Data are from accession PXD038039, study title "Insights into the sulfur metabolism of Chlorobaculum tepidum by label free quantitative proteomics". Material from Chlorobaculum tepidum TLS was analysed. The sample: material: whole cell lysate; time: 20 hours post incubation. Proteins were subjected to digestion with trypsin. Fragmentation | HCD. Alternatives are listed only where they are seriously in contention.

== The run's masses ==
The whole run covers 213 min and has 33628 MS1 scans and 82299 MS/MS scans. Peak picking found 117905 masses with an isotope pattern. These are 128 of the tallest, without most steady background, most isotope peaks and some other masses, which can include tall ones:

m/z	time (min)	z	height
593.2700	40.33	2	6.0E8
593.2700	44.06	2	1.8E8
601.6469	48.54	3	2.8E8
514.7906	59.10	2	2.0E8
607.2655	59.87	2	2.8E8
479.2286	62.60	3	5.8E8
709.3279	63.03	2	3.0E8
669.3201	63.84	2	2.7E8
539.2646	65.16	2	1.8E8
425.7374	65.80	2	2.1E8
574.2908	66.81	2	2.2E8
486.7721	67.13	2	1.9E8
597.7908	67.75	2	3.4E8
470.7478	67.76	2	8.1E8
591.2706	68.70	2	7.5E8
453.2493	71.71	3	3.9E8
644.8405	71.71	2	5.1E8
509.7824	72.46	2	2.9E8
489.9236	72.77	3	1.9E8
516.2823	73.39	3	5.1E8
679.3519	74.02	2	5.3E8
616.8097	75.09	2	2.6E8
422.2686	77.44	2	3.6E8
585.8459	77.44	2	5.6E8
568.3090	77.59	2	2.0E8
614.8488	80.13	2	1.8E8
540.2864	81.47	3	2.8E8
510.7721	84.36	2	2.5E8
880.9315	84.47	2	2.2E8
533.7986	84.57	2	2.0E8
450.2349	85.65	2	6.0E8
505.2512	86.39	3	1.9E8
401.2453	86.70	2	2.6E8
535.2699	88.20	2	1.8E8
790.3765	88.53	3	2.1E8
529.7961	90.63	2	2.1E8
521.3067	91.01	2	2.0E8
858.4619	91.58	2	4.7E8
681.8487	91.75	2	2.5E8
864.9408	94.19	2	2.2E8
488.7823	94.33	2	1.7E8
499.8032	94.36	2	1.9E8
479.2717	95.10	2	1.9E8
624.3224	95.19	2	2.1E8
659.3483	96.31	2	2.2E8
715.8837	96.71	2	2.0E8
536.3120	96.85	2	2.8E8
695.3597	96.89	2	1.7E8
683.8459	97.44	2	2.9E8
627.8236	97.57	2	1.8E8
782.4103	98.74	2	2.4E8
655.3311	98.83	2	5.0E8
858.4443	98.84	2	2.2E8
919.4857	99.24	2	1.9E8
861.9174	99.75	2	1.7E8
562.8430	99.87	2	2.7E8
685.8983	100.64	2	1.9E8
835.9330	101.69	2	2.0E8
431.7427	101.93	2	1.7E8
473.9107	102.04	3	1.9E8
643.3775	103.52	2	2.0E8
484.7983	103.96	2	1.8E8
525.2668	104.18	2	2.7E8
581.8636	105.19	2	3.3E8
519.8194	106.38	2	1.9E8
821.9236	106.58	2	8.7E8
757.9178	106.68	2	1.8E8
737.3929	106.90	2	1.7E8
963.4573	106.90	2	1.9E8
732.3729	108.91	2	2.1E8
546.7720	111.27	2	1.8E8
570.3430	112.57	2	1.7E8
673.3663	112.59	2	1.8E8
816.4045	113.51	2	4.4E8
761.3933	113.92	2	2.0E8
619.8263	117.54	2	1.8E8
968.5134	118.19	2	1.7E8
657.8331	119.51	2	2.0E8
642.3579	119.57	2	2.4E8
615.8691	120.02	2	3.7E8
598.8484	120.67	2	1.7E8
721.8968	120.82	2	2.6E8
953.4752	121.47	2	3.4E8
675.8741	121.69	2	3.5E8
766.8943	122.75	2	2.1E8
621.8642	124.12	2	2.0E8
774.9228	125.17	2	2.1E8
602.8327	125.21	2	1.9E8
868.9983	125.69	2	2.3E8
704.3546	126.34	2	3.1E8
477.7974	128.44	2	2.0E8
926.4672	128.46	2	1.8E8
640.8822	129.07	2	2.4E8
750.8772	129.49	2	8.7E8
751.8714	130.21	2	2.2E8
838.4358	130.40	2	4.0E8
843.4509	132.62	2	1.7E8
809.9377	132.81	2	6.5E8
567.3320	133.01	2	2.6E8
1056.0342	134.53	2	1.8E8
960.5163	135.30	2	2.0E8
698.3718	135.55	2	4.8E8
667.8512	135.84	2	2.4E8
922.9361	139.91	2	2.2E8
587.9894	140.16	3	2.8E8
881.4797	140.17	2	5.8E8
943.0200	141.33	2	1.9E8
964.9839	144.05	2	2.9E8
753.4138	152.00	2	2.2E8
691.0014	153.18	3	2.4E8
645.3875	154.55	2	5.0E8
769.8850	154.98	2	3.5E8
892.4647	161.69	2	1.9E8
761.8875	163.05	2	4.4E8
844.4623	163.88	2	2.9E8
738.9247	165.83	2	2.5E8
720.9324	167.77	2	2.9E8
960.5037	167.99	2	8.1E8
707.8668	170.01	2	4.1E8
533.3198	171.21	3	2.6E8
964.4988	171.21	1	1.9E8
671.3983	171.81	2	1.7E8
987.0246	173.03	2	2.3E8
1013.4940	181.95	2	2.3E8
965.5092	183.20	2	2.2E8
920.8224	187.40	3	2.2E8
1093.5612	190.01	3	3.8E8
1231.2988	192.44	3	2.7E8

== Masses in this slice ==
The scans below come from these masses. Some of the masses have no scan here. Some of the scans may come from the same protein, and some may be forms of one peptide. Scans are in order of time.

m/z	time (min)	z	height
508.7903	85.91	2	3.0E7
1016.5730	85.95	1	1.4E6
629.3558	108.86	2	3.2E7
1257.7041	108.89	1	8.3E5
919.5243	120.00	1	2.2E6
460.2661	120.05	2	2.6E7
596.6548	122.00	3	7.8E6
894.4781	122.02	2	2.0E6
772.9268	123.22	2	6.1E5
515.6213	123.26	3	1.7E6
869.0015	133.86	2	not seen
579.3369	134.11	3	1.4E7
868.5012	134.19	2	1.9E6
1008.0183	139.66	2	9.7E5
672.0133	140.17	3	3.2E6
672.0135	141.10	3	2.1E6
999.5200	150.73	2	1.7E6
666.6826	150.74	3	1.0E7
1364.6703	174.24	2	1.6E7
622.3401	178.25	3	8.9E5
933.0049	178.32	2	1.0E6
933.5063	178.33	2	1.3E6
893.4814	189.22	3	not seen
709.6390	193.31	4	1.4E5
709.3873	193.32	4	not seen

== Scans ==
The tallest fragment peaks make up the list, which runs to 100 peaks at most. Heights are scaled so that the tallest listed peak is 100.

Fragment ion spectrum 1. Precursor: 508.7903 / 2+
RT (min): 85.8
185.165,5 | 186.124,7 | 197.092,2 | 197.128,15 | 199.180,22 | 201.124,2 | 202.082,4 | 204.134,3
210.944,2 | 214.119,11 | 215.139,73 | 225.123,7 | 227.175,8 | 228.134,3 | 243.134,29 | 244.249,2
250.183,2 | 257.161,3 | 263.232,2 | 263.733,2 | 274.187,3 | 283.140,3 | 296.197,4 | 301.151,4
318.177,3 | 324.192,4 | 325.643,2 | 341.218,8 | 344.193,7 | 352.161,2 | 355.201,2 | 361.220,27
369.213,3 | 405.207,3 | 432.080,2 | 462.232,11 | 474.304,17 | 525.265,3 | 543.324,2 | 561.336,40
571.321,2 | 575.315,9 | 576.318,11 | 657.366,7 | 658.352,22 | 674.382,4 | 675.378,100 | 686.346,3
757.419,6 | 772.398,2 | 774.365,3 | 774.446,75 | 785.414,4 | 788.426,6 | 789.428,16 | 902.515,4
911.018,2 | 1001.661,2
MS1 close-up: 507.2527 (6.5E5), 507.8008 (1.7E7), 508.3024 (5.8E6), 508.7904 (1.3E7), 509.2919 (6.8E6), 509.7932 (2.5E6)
Match: ELVNSLSVR
Posterior probability: 0.99
Alternatives: none in contention
From: ATP synthase subunit delta (atpH, Q8KGF0)
Ions assigned: internal VN-28 at 186.124 | internal SL at 201.124 | internal NS at 202.082 | internal VN at 214.119 | a2 at 215.139 | b2-18 at 225.123 | b2 at 243.134 | y2-17 at 257.161 | y2 at 274.187 | internal VNS-18 at 283.140 | internal VNS at 301.151 | b3-18 at 324.192 | y3-17 at 344.193 | y3 at 361.220 | y4 at 474.304 | b5-18 at 525.265 | y5-18 at 543.324 | y5 at 561.336 | y6-18 at 657.366 | y6-17 at 658.352 | y6 at 675.378 | y7-17 at 757.419 | y7 at 774.446
Another precursor seems to contribute: IINVLGSNGK (2+), giving y2 at 204.134 | b2 at 227.175 | y3 at 318.177 | b3 at 341.218 | y4 at 405.207 | y5 at 462.232 | y6 at 575.315 | y7 at 674.382 | y8 at 788.426

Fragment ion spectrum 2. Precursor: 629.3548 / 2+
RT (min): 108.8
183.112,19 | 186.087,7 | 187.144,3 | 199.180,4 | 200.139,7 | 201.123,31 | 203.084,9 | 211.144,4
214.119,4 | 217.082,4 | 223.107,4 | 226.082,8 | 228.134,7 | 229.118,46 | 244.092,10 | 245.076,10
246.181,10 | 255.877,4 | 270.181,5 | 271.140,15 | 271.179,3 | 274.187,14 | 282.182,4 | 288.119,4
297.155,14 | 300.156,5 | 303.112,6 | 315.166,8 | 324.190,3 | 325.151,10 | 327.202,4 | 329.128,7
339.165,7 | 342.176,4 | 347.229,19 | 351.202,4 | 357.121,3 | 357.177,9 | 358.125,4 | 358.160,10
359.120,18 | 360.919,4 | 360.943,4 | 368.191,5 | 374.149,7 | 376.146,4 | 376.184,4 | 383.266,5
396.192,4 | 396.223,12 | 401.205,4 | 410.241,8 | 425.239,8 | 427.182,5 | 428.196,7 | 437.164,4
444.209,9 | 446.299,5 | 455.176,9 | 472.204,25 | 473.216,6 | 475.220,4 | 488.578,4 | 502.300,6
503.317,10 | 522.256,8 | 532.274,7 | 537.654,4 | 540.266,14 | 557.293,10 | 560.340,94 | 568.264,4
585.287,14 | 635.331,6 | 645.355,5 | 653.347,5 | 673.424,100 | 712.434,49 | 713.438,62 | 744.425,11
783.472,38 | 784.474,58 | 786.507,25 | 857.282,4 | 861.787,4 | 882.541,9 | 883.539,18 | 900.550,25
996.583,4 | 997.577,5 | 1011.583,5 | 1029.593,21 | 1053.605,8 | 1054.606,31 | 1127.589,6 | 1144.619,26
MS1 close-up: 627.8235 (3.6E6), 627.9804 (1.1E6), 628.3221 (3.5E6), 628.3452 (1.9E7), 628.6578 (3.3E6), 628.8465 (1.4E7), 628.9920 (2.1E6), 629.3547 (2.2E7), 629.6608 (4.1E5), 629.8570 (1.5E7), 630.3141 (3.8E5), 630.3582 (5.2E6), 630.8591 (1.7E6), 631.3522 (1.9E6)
Match: LDENLIGGVTVK
Posterior probability: 0.99
Alternatives: none in contention
From: ATP synthase subunit delta (atpH, Q8KGF0)
Ions assigned: internal NL-28 at 200.139 | a2 at 201.123 | internal GGV at 214.119 | internal DE-28 at 217.082 | internal EN-18 at 226.082 | internal NL at 228.134 | b2 at 229.118 | internal EN at 244.092 | internal DE at 245.076 | y2 at 246.181 | internal GGVT at 315.166 | internal IGGV at 327.202 | internal ENL-18 at 339.165 | y3 at 347.229 | internal ENL at 357.177 | b3 at 358.160 | internal DEN at 359.120 | a4 at 444.209 | y4 at 446.299 | b4-17 at 455.176 | b4 at 472.204 | y5 at 503.317 | a5 at 557.293 | y6 at 560.340 | b5-17 at 568.264 | b5 at 585.287 | y7 at 673.424 | y8 at 786.507 | y9-18 at 882.541 | y9 at 900.550 | y10-18 at 1011.583 | y10 at 1029.593 | y11-17 at 1127.589 | y11 at 1144.619
Another precursor seems to contribute: AMGNVAPLVEVR (2+), giving b2 at 203.084 | y2 at 274.187 | b4 at 374.149 | b5 at 473.216 | y4 at 502.300 | y6 at 712.434 | y7 at 783.472 | y9 at 996.583 | y10 at 1053.605

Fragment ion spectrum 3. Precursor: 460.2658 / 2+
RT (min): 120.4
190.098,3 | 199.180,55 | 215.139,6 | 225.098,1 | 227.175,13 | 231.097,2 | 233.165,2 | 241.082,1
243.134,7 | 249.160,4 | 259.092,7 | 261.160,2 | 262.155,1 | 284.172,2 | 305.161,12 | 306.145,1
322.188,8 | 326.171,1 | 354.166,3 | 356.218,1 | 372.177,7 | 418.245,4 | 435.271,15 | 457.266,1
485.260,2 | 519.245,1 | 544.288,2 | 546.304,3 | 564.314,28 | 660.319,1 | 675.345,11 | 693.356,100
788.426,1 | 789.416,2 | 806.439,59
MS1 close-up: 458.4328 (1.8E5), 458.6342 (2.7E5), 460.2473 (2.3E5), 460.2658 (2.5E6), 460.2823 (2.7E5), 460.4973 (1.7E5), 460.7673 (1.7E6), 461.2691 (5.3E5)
Match: ILEEIFR
Posterior probability: 0.99
Alternatives: none in contention
From: ATP synthase subunit delta (atpH, Q8KGF0)
Ions assigned: a2 at 199.180 | internal LE-28 at 215.139 | b2 at 227.175 | internal EE-28 at 231.097 | internal IF-28 at 233.165 | internal EE-18 at 241.082 | internal LE at 243.134 | internal EE at 259.092 | internal IF at 261.160 | y2-17 at 305.161 | y2 at 322.188 | internal LEE-18 at 354.166 | b3 at 356.218 | internal LEE at 372.177 | y3-17 at 418.245 | y3 at 435.271 | a4 at 457.266 | b4 at 485.260 | internal EEIF at 519.245 | y4-18 at 546.304 | y4 at 564.314 | y5-18 at 675.345 | y5 at 693.356 | y6-18 at 788.426 | y6-17 at 789.416 | y6 at 806.439

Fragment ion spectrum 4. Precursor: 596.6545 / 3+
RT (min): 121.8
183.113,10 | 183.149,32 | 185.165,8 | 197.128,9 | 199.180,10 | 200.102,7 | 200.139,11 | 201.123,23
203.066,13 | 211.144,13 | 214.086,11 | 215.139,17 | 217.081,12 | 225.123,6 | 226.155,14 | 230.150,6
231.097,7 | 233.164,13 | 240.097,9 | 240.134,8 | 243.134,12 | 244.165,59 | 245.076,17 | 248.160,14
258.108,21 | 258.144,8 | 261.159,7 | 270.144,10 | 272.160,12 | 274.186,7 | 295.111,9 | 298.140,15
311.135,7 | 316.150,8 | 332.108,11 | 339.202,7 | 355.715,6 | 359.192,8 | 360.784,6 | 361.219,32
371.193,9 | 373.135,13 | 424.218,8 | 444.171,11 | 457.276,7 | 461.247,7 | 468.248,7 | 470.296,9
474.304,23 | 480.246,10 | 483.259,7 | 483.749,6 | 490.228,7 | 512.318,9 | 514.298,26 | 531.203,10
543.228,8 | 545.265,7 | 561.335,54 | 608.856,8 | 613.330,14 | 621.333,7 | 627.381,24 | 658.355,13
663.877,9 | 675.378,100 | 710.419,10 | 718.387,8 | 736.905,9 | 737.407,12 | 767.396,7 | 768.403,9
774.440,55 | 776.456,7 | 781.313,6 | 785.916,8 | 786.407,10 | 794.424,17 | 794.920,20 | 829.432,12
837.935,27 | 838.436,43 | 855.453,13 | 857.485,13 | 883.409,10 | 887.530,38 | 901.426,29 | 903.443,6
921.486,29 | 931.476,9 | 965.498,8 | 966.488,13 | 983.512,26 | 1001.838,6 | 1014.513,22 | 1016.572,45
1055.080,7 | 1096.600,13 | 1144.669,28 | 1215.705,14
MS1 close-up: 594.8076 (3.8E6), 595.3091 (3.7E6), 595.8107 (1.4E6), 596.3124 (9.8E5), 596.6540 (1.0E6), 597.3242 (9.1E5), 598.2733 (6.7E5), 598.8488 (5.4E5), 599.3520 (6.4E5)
Compared with scan 1, the neutral mass is about 771.38 Da heavier. The peaks in common include that scan's y2, y3, y4, y5, y6 and y7. Moved by the same mass: scan 1's b2 to 1014.513 (b9 here).
Match: LSDEQAKELVNSLSVR
Posterior probability: 0.99
Alternatives: none in contention
From: ATP synthase subunit delta (atpH, Q8KGF0)
Ions assigned: b2-18 at 183.113 | internal QA at 200.102 | internal AK at 200.139 | b2 at 201.123 | internal SD at 203.066 | internal EL-28 at 215.139 | internal DE-28 at 217.081 | internal EL-18 at 225.123 | internal KE-28 at 230.150 | internal EQ-18 at 240.097 | internal KE-18 at 240.134 | internal EL at 243.134 | internal DE at 245.076 | internal EQ at 258.108 | internal KE at 258.144 | y2 at 274.186 | b3-18 at 298.140 | b3 at 316.150 | internal SDE at 332.108 | y3 at 361.219 | internal DEQ at 373.135 | internal DEQA at 444.171 | y4-17 at 457.276 | internal KELV at 470.296 | y4 at 474.304 | y5 at 561.335 | y6-17 at 658.355 | y12-17^2+ at 663.877 | y6 at 675.378 | y13^2+ at 736.905 | y13^2+ iso1 at 737.407 | y7 at 774.440 | y14^2+ at 794.424 | y14^2+ iso1 at 794.920 | y15^2+ at 837.935 | y15^2+ iso1 at 838.436 | b8-18 at 883.409 | y8 at 887.530 | b8 at 901.426 | b9 at 1014.513 | y9 at 1016.572 | y10 at 1144.669 | y11 at 1215.705

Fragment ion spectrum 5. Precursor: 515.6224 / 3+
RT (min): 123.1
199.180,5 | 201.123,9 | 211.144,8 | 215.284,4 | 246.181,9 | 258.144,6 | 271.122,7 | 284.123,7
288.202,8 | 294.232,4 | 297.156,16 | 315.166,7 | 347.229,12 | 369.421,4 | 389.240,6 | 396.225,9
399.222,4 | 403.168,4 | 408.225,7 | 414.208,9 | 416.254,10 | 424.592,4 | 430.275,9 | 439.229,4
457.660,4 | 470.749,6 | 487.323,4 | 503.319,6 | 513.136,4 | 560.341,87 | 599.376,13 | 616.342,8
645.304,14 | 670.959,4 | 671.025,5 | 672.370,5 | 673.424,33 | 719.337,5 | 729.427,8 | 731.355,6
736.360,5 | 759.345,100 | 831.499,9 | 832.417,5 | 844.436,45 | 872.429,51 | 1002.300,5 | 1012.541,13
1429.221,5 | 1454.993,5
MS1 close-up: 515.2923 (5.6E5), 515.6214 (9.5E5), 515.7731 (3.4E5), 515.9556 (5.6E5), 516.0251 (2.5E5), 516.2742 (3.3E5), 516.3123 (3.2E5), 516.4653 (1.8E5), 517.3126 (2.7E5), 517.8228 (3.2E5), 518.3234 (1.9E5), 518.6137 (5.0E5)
Relative to scan 2, the neutral mass is about 287.15 Da heavier. Recurring here: that scan's y2, y3, y5, y6 and y7. Moved by the same mass: scan 2's b3 to 645.304 (b5 here), b4 to 759.345 (b6 here), b5 to 872.429 (b7 here).
Match: MRLDENLIGGVTVK
Posterior probability: 0.99
Alternatives: none in contention
From: ATP synthase subunit delta (atpH, Q8KGF0)
Ions assigned: y2 at 246.181 | internal GVT at 258.144 | b2-17 at 271.122 | y3 at 347.229 | y5 at 503.319 | y6 at 560.341 | b5 at 645.304 | y7 at 673.424 | a6 at 731.355 | b6 at 759.345 | a7 at 844.436 | b7 at 872.429
Another precursor seems to contribute: ISNM[+15.9949]KELLPILEK (3+), giving b2 at 201.123 | b3 at 315.166 | y3 at 389.240 | y5 at 599.376 | b6 at 719.337

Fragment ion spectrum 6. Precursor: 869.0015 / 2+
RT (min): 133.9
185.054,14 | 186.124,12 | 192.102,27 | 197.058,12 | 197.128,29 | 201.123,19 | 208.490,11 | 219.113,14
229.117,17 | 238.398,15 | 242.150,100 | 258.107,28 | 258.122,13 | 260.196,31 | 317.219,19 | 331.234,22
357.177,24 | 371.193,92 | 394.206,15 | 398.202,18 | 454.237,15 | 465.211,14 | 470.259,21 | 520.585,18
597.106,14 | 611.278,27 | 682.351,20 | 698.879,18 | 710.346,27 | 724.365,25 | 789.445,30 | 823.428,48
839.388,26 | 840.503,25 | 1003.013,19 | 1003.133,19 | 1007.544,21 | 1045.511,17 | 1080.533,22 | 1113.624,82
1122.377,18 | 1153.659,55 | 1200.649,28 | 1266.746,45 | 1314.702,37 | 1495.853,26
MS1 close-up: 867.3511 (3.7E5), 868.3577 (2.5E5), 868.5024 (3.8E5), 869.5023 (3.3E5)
Match: IQEVLSGSHELVLALK with an M+1 precursor
Posterior probability: 0.90
Alternatives: none in contention
From: ATP synthase subunit delta (atpH, Q8KGF0)
Ions assigned: b2 at 242.150 | y2 at 260.196 | y3 at 331.234 | internal QEV at 357.177 | b3 at 371.193 | b4 at 470.259 | b10 at 1080.533 | y11 at 1153.659 | y12 at 1266.746

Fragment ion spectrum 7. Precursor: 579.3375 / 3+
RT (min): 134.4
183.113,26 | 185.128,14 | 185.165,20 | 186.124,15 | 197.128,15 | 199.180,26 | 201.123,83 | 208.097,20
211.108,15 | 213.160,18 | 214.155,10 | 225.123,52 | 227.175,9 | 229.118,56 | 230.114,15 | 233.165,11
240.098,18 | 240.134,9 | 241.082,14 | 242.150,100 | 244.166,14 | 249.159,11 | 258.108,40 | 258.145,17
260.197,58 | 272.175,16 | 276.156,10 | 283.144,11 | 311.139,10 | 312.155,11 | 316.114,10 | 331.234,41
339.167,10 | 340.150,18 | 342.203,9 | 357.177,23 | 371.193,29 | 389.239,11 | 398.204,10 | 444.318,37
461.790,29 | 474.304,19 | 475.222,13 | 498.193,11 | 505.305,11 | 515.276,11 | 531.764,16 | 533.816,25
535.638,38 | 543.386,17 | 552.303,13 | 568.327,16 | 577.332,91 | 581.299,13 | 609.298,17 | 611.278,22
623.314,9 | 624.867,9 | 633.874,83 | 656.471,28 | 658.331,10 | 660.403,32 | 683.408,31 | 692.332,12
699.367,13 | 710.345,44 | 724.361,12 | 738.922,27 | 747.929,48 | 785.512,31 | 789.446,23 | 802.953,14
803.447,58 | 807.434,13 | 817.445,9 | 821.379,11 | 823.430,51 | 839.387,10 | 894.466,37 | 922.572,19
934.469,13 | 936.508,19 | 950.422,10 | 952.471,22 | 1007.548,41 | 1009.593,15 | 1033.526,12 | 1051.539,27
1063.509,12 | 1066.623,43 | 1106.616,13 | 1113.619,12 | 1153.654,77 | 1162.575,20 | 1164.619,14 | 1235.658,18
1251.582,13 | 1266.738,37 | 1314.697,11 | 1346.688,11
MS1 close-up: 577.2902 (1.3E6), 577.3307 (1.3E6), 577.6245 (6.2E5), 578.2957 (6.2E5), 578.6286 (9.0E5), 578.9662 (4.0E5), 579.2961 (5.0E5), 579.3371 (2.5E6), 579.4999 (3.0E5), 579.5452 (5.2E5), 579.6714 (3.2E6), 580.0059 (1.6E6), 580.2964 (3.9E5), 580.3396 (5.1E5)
Match: IQEVLSGSHELVLALK
Posterior probability: 0.99
Alternatives: none in contention
From: ATP synthase subunit delta (atpH, Q8KGF0)
Ions assigned: internal LS-18 at 183.113 | internal LA at 185.128 | internal VL-28 at 185.165 | internal LS at 201.123 | internal EV-18 at 211.108 | internal VL at 213.160 | a2 at 214.155 | b2-17 at 225.123 | internal EV at 229.118 | internal QE-28 at 230.114 | internal QE-18 at 240.098 | internal LSG-18 at 240.134 | b2 at 242.150 | internal QE at 258.108 | internal LSG at 258.145 | y2 at 260.197 | y3 at 331.234 | internal QEV-18 at 339.167 | internal EVL at 342.203 | internal QEV at 357.177 | b3 at 371.193 | y4 at 444.318 | y8^2+ at 461.790 | y9^2+ at 505.305 | b10-18^2+ at 531.764 | y10^2+ at 533.816 | y5 at 543.386 | y11-18^2+ at 568.327 | y11^2+ at 577.332 | y12-18^2+ at 624.867 | y12^2+ at 633.874 | y6 at 656.471 | y13^2+ at 683.408 | y14-18^2+ at 738.922 | y14^2+ at 747.929 | y7 at 785.512 | y15-18^2+ at 802.953 | y15-17^2+ at 803.447 | y8 at 922.572 | b9-17 at 934.469 | b10-17 at 1063.509 | y10 at 1066.623 | y11 at 1153.654 | y12 at 1266.738

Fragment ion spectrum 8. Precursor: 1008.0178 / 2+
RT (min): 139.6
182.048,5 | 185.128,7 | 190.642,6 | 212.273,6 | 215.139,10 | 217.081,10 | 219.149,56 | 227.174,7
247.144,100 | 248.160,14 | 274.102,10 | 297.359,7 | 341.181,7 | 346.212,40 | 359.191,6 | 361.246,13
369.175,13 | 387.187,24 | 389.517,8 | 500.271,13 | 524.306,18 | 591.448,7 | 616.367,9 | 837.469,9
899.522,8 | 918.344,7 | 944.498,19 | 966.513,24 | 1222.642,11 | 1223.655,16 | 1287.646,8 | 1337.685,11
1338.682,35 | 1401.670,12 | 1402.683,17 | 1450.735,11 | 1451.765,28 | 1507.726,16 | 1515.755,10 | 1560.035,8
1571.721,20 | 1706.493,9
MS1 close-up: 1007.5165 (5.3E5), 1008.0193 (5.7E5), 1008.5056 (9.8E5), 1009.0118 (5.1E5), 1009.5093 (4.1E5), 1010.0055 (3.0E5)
Match: IGDTIIDGSISHQLEM[+15.9949]LR with an M+1 precursor
Posterior probability: 0.65
Alternatives: none in contention
From: ATP synthase subunit delta (atpH, Q8KGF0), if the peptide is right
Ions assigned: a4 at 359.191 | b4-18 at 369.175 | b4 at 387.187 | b5 at 500.271 | b13 at 1337.685 | b13 iso1 at 1338.682 | y12 at 1401.670 | y12 iso1 at 1402.683 | b14 at 1450.735

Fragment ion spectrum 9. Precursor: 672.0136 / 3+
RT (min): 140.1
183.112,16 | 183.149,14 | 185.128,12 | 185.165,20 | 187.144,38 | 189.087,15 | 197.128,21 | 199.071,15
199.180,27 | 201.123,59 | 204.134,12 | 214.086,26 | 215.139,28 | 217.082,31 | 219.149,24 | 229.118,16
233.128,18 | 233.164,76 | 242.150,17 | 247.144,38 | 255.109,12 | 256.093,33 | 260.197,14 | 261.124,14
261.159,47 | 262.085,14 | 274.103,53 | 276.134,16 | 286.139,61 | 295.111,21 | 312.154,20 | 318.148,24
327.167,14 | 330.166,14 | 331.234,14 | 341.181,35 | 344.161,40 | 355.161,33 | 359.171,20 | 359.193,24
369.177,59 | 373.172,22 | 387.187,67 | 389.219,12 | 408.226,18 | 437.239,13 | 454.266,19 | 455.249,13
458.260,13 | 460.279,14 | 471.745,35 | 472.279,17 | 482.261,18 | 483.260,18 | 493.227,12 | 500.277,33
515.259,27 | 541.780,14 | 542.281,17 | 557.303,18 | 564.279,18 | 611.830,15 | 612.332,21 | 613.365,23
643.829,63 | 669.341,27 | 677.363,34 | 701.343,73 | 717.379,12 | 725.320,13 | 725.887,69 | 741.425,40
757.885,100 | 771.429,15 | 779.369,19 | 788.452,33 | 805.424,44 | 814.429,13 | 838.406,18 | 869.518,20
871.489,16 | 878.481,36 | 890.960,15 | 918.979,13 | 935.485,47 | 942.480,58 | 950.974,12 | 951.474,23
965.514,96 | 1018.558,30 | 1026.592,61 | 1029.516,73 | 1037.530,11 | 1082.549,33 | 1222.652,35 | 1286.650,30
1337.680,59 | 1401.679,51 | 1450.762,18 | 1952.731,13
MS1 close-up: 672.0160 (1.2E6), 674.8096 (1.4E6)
Match: IGDTIIDGSISHQLEM[+15.9949]LR
Posterior probability: 0.99
Alternatives: none in contention
From: ATP synthase subunit delta (atpH, Q8KGF0)
Ions assigned: internal GDT-18 at 256.093 | internal GDT at 274.103 | b3 at 286.139 | internal DTI-18 at 312.154 | internal DTI at 330.166 | a4 at 359.193 | b4-18 at 369.177 | internal IDGS at 373.172 | b4 at 387.187 | y7^2+ at 471.745 | a5 at 472.279 | b5-18 at 482.261 | y8-64^2+ at 483.260 | b5 at 500.277 | y8^2+ at 515.259 | y4 at 564.279 | y11-64^2+ at 611.830 | y11-64^2+ iso1 at 612.332 | y5-64 at 613.365 | y11^2+ at 643.829 | b13^2+ at 669.341 | y5 at 677.363 | y12^2+ at 701.343 | b14^2+ at 725.887 | y6-64 at 741.425 | y13^2+ at 757.885 | y6 at 805.424 | y14^2+ at 814.429 | y7-64 at 878.481 | y17-64^2+ at 918.979 | y7 at 942.480 | y17^2+ at 950.974 | y17^2+ iso1 at 951.474 | y8-64 at 965.514 | y8 at 1029.516 | y11-64 at 1222.652 | y11 at 1286.650 | b13 at 1337.680 | y12 at 1401.679 | b14 at 1450.762

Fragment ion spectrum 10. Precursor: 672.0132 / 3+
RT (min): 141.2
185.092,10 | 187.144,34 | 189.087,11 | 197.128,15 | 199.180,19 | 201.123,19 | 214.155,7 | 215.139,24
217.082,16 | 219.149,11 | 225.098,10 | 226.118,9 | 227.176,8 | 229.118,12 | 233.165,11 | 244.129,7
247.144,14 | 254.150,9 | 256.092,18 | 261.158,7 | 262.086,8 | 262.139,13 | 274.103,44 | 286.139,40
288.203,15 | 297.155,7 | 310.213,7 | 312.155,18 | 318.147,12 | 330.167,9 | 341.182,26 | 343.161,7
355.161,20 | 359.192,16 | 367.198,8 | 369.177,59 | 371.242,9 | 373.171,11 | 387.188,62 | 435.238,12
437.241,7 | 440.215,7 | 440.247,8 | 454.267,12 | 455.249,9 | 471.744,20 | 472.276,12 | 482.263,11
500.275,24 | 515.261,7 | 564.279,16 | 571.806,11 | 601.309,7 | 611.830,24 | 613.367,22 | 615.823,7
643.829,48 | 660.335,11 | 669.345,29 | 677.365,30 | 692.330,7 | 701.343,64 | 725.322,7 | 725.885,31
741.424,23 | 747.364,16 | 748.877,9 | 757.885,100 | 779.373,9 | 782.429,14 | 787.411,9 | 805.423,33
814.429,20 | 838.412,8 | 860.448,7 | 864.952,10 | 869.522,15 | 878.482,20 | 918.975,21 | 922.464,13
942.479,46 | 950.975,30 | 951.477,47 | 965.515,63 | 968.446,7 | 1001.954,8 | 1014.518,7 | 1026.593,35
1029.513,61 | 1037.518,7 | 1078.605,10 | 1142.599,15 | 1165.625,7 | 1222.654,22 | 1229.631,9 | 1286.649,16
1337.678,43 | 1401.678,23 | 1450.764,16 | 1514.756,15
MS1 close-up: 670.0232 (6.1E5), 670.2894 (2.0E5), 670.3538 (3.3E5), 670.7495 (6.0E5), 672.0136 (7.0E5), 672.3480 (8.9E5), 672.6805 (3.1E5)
The same precursor as scan 9. Recurring here: scan 9's y8^2+, y11, y11^2+, y12, y12^2+, y13^2+, y14^2+ and y17^2+.
Match: IGDTIIDGSISHQLEM[+15.9949]LR
Posterior probability: 0.99
Alternatives: none in contention
From: ATP synthase subunit delta (atpH, Q8KGF0)
Ions assigned: internal TI-28 at 187.144 | internal DT-28 at 189.087 | internal TI-18 at 197.128 | internal II-28 at 199.180 | internal SI at 201.123 | internal TI at 215.139 | internal DT at 217.082 | internal SH at 225.098 | internal II at 227.176 | internal ID at 229.118 | internal GDT-18 at 256.092 | internal GDT at 274.103 | b3 at 286.139 | y2 at 288.203 | internal DTI-18 at 312.155 | internal DTI at 330.167 | a4 at 359.192 | b4-18 at 369.177 | y3-64 at 371.242 | internal IDGS at 373.171 | b4 at 387.188 | y3 at 435.238 | y7^2+ at 471.744 | a5 at 472.276 | b5-18 at 482.263 | b5 at 500.275 | y8^2+ at 515.261 | y4 at 564.279 | y9^2+ at 571.806 | y11-64^2+ at 611.830 | y5-64 at 613.367 | y11^2+ at 643.829 | y5-17 at 660.335 | b13^2+ at 669.345 | y5 at 677.365 | y12^2+ at 701.343 | b14^2+ at 725.885 | y6-64 at 741.424 | y13-18^2+ at 748.877 | y13^2+ at 757.885 | y14-64^2+ at 782.429 | y6-18 at 787.411 | y6 at 805.423 | y14^2+ at 814.429 | y15^2+ at 864.952 | y7-64 at 878.482 | y17-64^2+ at 918.975 | y16^2+ at 922.464 | y7 at 942.479 | y17^2+ at 950.975 | y17^2+ iso1 at 951.477 | y8-64 at 965.515 | y8 at 1029.513 | y9-64 at 1078.605 | y9 at 1142.599 | y10-64 at 1165.625 | y11-64 at 1222.654 | y10 at 1229.631 | y11 at 1286.649 | b13 at 1337.678 | y12 at 1401.678 | b14 at 1450.764 | y13 at 1514.756

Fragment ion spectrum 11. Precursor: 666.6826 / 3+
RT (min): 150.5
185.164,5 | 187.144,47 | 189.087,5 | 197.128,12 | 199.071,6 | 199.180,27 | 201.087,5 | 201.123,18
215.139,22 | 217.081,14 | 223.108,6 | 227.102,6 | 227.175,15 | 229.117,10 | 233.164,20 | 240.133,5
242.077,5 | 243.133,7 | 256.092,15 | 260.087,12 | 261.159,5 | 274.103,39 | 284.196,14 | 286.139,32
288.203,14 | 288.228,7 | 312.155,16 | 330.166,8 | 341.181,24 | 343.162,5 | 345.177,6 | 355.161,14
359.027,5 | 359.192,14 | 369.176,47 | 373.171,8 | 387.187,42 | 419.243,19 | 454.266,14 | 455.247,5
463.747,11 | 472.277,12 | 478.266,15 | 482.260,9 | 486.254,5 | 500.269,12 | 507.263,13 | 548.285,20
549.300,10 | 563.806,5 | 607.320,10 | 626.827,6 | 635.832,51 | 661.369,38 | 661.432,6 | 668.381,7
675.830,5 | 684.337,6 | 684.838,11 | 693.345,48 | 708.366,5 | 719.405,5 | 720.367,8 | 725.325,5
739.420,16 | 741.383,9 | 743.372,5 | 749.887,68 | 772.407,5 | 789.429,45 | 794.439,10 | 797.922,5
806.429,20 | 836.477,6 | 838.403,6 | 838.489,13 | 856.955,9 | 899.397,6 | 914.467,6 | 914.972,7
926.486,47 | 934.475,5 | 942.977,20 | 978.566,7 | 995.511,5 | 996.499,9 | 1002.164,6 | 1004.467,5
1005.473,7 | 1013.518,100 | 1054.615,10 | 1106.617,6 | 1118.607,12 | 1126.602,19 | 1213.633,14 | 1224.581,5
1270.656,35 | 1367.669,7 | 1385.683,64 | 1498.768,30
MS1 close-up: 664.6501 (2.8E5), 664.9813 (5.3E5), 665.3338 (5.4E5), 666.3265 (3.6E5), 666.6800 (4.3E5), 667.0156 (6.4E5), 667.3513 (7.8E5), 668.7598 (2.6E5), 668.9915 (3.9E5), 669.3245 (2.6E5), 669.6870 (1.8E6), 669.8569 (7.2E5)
Against scan 10, this peptide measures about 15.99 Da lighter. Recurring here: scan 10's b3, b4, b5 and y2. Moved by the same mass: that scan's y3 to 419.243, y4 to 548.285, y5 to 661.369, y6 to 789.429, y7 to 926.486.
Match: IGDTIIDGSISHQLEMLR
Posterior probability: 0.99
Alternatives: none in contention
From: ATP synthase subunit delta (atpH, Q8KGF0)
Ions assigned: internal TI-28 at 187.144 | internal DT-28 at 189.087 | internal TI-18 at 197.128 | internal DT-18 at 199.071 | internal II-28 at 199.180 | internal SI at 201.123 | internal TI at 215.139 | internal DT at 217.081 | internal II at 227.175 | internal ID at 229.117 | internal DGS-18 at 242.077 | internal LE at 243.133 | internal GDT-18 at 256.092 | internal DGS at 260.087 | internal GDT at 274.103 | b3 at 286.139 | y2 at 288.203 | internal DTI-18 at 312.155 | internal DTI at 330.166 | internal GSIS at 345.177 | a4 at 359.192 | b4-18 at 369.176 | internal IDGS at 373.171 | b4 at 387.187 | y3 at 419.243 | y7^2+ at 463.747 | a5 at 472.277 | b5-18 at 482.260 | b5 at 500.269 | y8^2+ at 507.263 | y4 at 548.285 | y9^2+ at 563.806 | y10^2+ at 607.320 | y11-18^2+ at 626.827 | y11^2+ at 635.832 | y5 at 661.369 | y12-18^2+ at 684.337 | y12-17^2+ at 684.838 | y12^2+ at 693.345 | y13^2+ at 749.887 | y6-17 at 772.407 | y6 at 789.429 | y14-17^2+ at 797.922 | y14^2+ at 806.429 | y15^2+ at 856.955 | y16^2+ at 914.467 | y16^2+ iso1 at 914.972 | y7 at 926.486 | y17^2+ at 942.977 | y8-18 at 995.511 | y8-17 at 996.499 | y8 at 1013.518 | y9 at 1126.602 | y10 at 1213.633 | y11 at 1270.656 | y12-18 at 1367.669 | y12 at 1385.683 | y13 at 1498.768
Another precursor seems to contribute: AVLLVSGGM[+15.9949]DSLVATALAHR (3+), giving b3 at 284.196 | y6 at 668.381 | y7 at 739.420 | y8 at 838.489

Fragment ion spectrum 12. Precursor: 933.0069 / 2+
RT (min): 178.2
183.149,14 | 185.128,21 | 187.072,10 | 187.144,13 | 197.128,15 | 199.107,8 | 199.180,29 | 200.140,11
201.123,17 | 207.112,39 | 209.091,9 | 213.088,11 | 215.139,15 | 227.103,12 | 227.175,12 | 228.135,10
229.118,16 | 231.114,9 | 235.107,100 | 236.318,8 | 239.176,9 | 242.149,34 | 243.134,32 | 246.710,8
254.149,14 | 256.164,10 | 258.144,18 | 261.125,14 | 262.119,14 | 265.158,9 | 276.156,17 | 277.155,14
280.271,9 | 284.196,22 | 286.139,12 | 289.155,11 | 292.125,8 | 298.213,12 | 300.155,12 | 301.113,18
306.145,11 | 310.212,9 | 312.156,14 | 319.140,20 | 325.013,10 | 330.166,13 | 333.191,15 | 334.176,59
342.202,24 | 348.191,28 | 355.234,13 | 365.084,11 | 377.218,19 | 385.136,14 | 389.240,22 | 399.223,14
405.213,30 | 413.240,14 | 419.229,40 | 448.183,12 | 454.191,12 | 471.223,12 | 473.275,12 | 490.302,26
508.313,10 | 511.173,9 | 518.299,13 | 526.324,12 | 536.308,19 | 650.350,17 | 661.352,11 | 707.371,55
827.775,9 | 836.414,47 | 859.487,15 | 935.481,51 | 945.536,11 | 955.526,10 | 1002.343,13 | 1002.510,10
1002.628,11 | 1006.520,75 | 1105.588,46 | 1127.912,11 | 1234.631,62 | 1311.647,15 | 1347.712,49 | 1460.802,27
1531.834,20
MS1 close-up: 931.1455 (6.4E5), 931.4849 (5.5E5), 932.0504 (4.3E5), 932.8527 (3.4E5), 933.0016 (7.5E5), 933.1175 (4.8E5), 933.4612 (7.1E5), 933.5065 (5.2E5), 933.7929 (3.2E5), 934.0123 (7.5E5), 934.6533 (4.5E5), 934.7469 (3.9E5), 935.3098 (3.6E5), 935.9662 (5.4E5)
Match: YAVALLEVAVEGNFLEK
Posterior probability: 0.99
Alternatives: none in contention
From: ATP synthase subunit delta (atpH, Q8KGF0)
Ions assigned: internal AL at 185.128 | internal EG at 187.072 | internal LL-28 at 199.180 | internal EV-28 at 201.123 | a2 at 207.112 | internal LE-28 at 215.139 | internal LL at 227.175 | internal EV at 229.118 | b2 at 235.107 | internal AVA at 242.149 | internal LE at 243.134 | y2-18 at 258.144 | internal NF at 262.119 | y2 at 276.156 | internal VAL at 284.196 | internal VEG at 286.139 | internal ALL at 298.213 | internal EVA at 300.155 | internal EGN at 301.113 | internal GNF at 319.140 | b3 at 334.176 | internal LEV at 342.202 | internal AVAL at 355.234 | a4 at 377.218 | y3 at 389.240 | internal EVAV at 399.223 | b4 at 405.213 | internal LEVA at 413.240 | internal EGNF at 448.183 | a5 at 490.302 | b5 at 518.299 | y4 at 536.308 | y5 at 650.350 | y6 at 707.371 | y7 at 836.414 | b8 at 859.487 | y8 at 935.481 | y9 at 1006.520 | y10 at 1105.588 | y11 at 1234.631 | y12 at 1347.712 | y13 at 1460.802 | y14 at 1531.834

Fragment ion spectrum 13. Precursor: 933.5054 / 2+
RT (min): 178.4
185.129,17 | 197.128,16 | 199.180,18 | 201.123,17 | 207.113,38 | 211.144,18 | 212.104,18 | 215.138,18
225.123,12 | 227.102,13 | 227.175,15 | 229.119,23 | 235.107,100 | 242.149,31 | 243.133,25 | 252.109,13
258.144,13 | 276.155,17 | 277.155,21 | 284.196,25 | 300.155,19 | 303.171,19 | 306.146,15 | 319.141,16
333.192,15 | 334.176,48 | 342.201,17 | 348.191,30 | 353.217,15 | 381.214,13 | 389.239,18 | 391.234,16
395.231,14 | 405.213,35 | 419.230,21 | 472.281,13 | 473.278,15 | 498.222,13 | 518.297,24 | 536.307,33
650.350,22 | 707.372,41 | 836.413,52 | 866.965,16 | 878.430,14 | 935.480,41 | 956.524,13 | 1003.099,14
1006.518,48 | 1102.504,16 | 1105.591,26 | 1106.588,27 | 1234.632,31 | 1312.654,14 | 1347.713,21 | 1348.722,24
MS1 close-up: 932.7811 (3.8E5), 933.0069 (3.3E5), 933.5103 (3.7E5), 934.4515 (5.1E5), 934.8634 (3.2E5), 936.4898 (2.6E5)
Match: YAVALLEVAVEGNFLEK with an M+1 precursor
Posterior probability: 0.99
Alternatives: none in contention
From: ATP synthase subunit delta (atpH, Q8KGF0)
Ions assigned: internal AL at 185.129 | internal LL-28 at 199.180 | internal EV-28 at 201.123 | a2 at 207.113 | internal LE-28 at 215.138 | internal LE-18 at 225.123 | internal LL at 227.175 | internal EV at 229.119 | b2 at 235.107 | internal AVA at 242.149 | internal LE at 243.133 | y2-18 at 258.144 | y2 at 276.155 | internal VAL at 284.196 | internal EVA at 300.155 | internal GNF at 319.141 | b3 at 334.176 | internal LEV at 342.201 | y3 at 389.239 | b4 at 405.213 | b5 at 518.297 | y4 at 536.307 | y5 at 650.350 | y6 at 707.372 | y7 at 836.413 | y8 at 935.480 | y9 at 1006.518 | y10 at 1105.591 | y10 iso1 at 1106.588 | y11 at 1234.632 | y12 at 1347.713 | y12 iso1 at 1348.722

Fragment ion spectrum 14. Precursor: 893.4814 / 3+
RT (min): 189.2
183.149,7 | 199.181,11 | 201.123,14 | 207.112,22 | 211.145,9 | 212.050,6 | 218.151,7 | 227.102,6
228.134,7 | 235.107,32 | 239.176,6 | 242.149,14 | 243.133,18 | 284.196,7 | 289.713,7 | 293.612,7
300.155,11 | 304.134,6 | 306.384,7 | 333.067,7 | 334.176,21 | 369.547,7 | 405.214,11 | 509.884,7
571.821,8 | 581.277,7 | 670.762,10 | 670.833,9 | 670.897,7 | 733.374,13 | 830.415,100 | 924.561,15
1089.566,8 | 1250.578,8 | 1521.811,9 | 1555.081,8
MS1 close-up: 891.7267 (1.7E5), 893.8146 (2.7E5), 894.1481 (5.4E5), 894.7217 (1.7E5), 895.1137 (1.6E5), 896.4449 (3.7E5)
Compared with scan 12, this peptide measures about 813.42 Da heavier. Recurring here: that scan's b2, b3 and b4.
Match: YAVALLEVAVEGNFLEKVTEDLQK
Posterior probability: 0.60
Alternatives: none in contention
From: ATP synthase subunit delta (atpH, Q8KGF0), if the peptide is right
Ions assigned: a2 at 207.112 | b2 at 235.107 | internal AVA at 242.149 | internal VAL at 284.196 | internal EVA at 300.155 | b3 at 334.176 | b4 at 405.214 | y6 at 733.374

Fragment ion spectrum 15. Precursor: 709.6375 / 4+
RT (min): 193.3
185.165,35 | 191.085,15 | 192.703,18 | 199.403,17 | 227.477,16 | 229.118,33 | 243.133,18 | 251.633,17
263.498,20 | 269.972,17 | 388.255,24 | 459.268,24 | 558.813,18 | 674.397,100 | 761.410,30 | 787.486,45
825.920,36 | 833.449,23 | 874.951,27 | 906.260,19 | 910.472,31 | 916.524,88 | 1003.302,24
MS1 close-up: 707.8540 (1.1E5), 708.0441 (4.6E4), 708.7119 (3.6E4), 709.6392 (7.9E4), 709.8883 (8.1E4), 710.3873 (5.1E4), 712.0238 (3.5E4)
Match: RYAVALLEVAVEGNFLEKVTEDLQK with an M+1 precursor
Posterior probability: 0.90
Alternatives: none in contention
From: ATP synthase subunit delta (atpH, Q8KGF0)
Ions assigned: internal EV at 229.118 | internal LE at 243.133 | y3 at 388.255 | b6 at 674.397 | b7 at 787.486 | y15^2+ at 874.951 | y16^2+ at 910.472 | b8 at 916.524

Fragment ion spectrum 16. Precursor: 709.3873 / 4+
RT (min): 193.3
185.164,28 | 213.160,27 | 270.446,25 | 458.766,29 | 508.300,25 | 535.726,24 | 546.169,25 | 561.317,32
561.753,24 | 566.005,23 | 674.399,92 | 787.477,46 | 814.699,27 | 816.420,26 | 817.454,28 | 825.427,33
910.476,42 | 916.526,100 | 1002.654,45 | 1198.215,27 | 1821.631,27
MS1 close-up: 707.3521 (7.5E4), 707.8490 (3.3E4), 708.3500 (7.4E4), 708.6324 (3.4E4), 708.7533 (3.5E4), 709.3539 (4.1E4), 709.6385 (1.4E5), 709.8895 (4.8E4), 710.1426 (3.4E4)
Match: RYAVALLEVAVEGNFLEKVTEDLQK
Posterior probability: 0.90
Alternatives: none in contention
From: ATP synthase subunit delta (atpH, Q8KGF0)
Ions assigned: b8^2+ at 458.766 | b9^2+ at 508.300 | b5 at 561.317 | b6 at 674.399 | b7 at 787.477 | y14^2+ at 825.427 | y16^2+ at 910.476 | b8 at 916.526

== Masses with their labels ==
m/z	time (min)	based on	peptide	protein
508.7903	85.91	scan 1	ELVNSLSVR	atpH
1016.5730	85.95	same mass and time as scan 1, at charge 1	ELVNSLSVR	atpH
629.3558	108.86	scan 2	LDENLIGGVTVK	atpH
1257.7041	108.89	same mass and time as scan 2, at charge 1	LDENLIGGVTVK	atpH
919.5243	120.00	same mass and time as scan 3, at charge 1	ILEEIFR	atpH
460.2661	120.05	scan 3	ILEEIFR	atpH
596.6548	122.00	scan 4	LSDEQAKELVNSLSVR	atpH
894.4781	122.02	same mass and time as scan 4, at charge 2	LSDEQAKELVNSLSVR	atpH
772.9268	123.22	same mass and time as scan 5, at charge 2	MRLDENLIGGVTVK	atpH
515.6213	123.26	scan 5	MRLDENLIGGVTVK	atpH
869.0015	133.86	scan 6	IQEVLSGSHELVLALK with an M+1 precursor	atpH
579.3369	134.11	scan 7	IQEVLSGSHELVLALK	atpH
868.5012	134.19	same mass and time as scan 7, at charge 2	IQEVLSGSHELVLALK	atpH
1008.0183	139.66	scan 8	IGDTIIDGSISHQLEM[+15.9949]LR with an M+1 precursor (uncertain)	atpH, if the peptide is right
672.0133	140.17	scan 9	IGDTIIDGSISHQLEM[+15.9949]LR	atpH
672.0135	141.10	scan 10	IGDTIIDGSISHQLEM[+15.9949]LR	atpH
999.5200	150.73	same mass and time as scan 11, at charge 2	IGDTIIDGSISHQLEMLR	atpH
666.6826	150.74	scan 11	IGDTIIDGSISHQLEMLR	atpH
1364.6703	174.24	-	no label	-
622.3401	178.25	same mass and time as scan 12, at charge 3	YAVALLEVAVEGNFLEK	atpH
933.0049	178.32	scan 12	YAVALLEVAVEGNFLEK	atpH
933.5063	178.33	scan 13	YAVALLEVAVEGNFLEK with an M+1 precursor	atpH
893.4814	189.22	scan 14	YAVALLEVAVEGNFLEKVTEDLQK (uncertain)	atpH, if the peptide is right
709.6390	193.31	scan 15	RYAVALLEVAVEGNFLEKVTEDLQK with an M+1 precursor	atpH
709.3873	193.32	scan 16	RYAVALLEVAVEGNFLEKVTEDLQK	atpH

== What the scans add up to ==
- Scans 1, 2, 3, 4, 5, 6, 7, 9, 10, 11, 12, 13, 15 and 16: 9 peptides of ATP synthase subunit delta (atpH, Q8KGF0). These scans cover residues 9-49, 61-67, 118-133 and 142-173 of its 181 residues. Scans 8 and 14 may belong here too.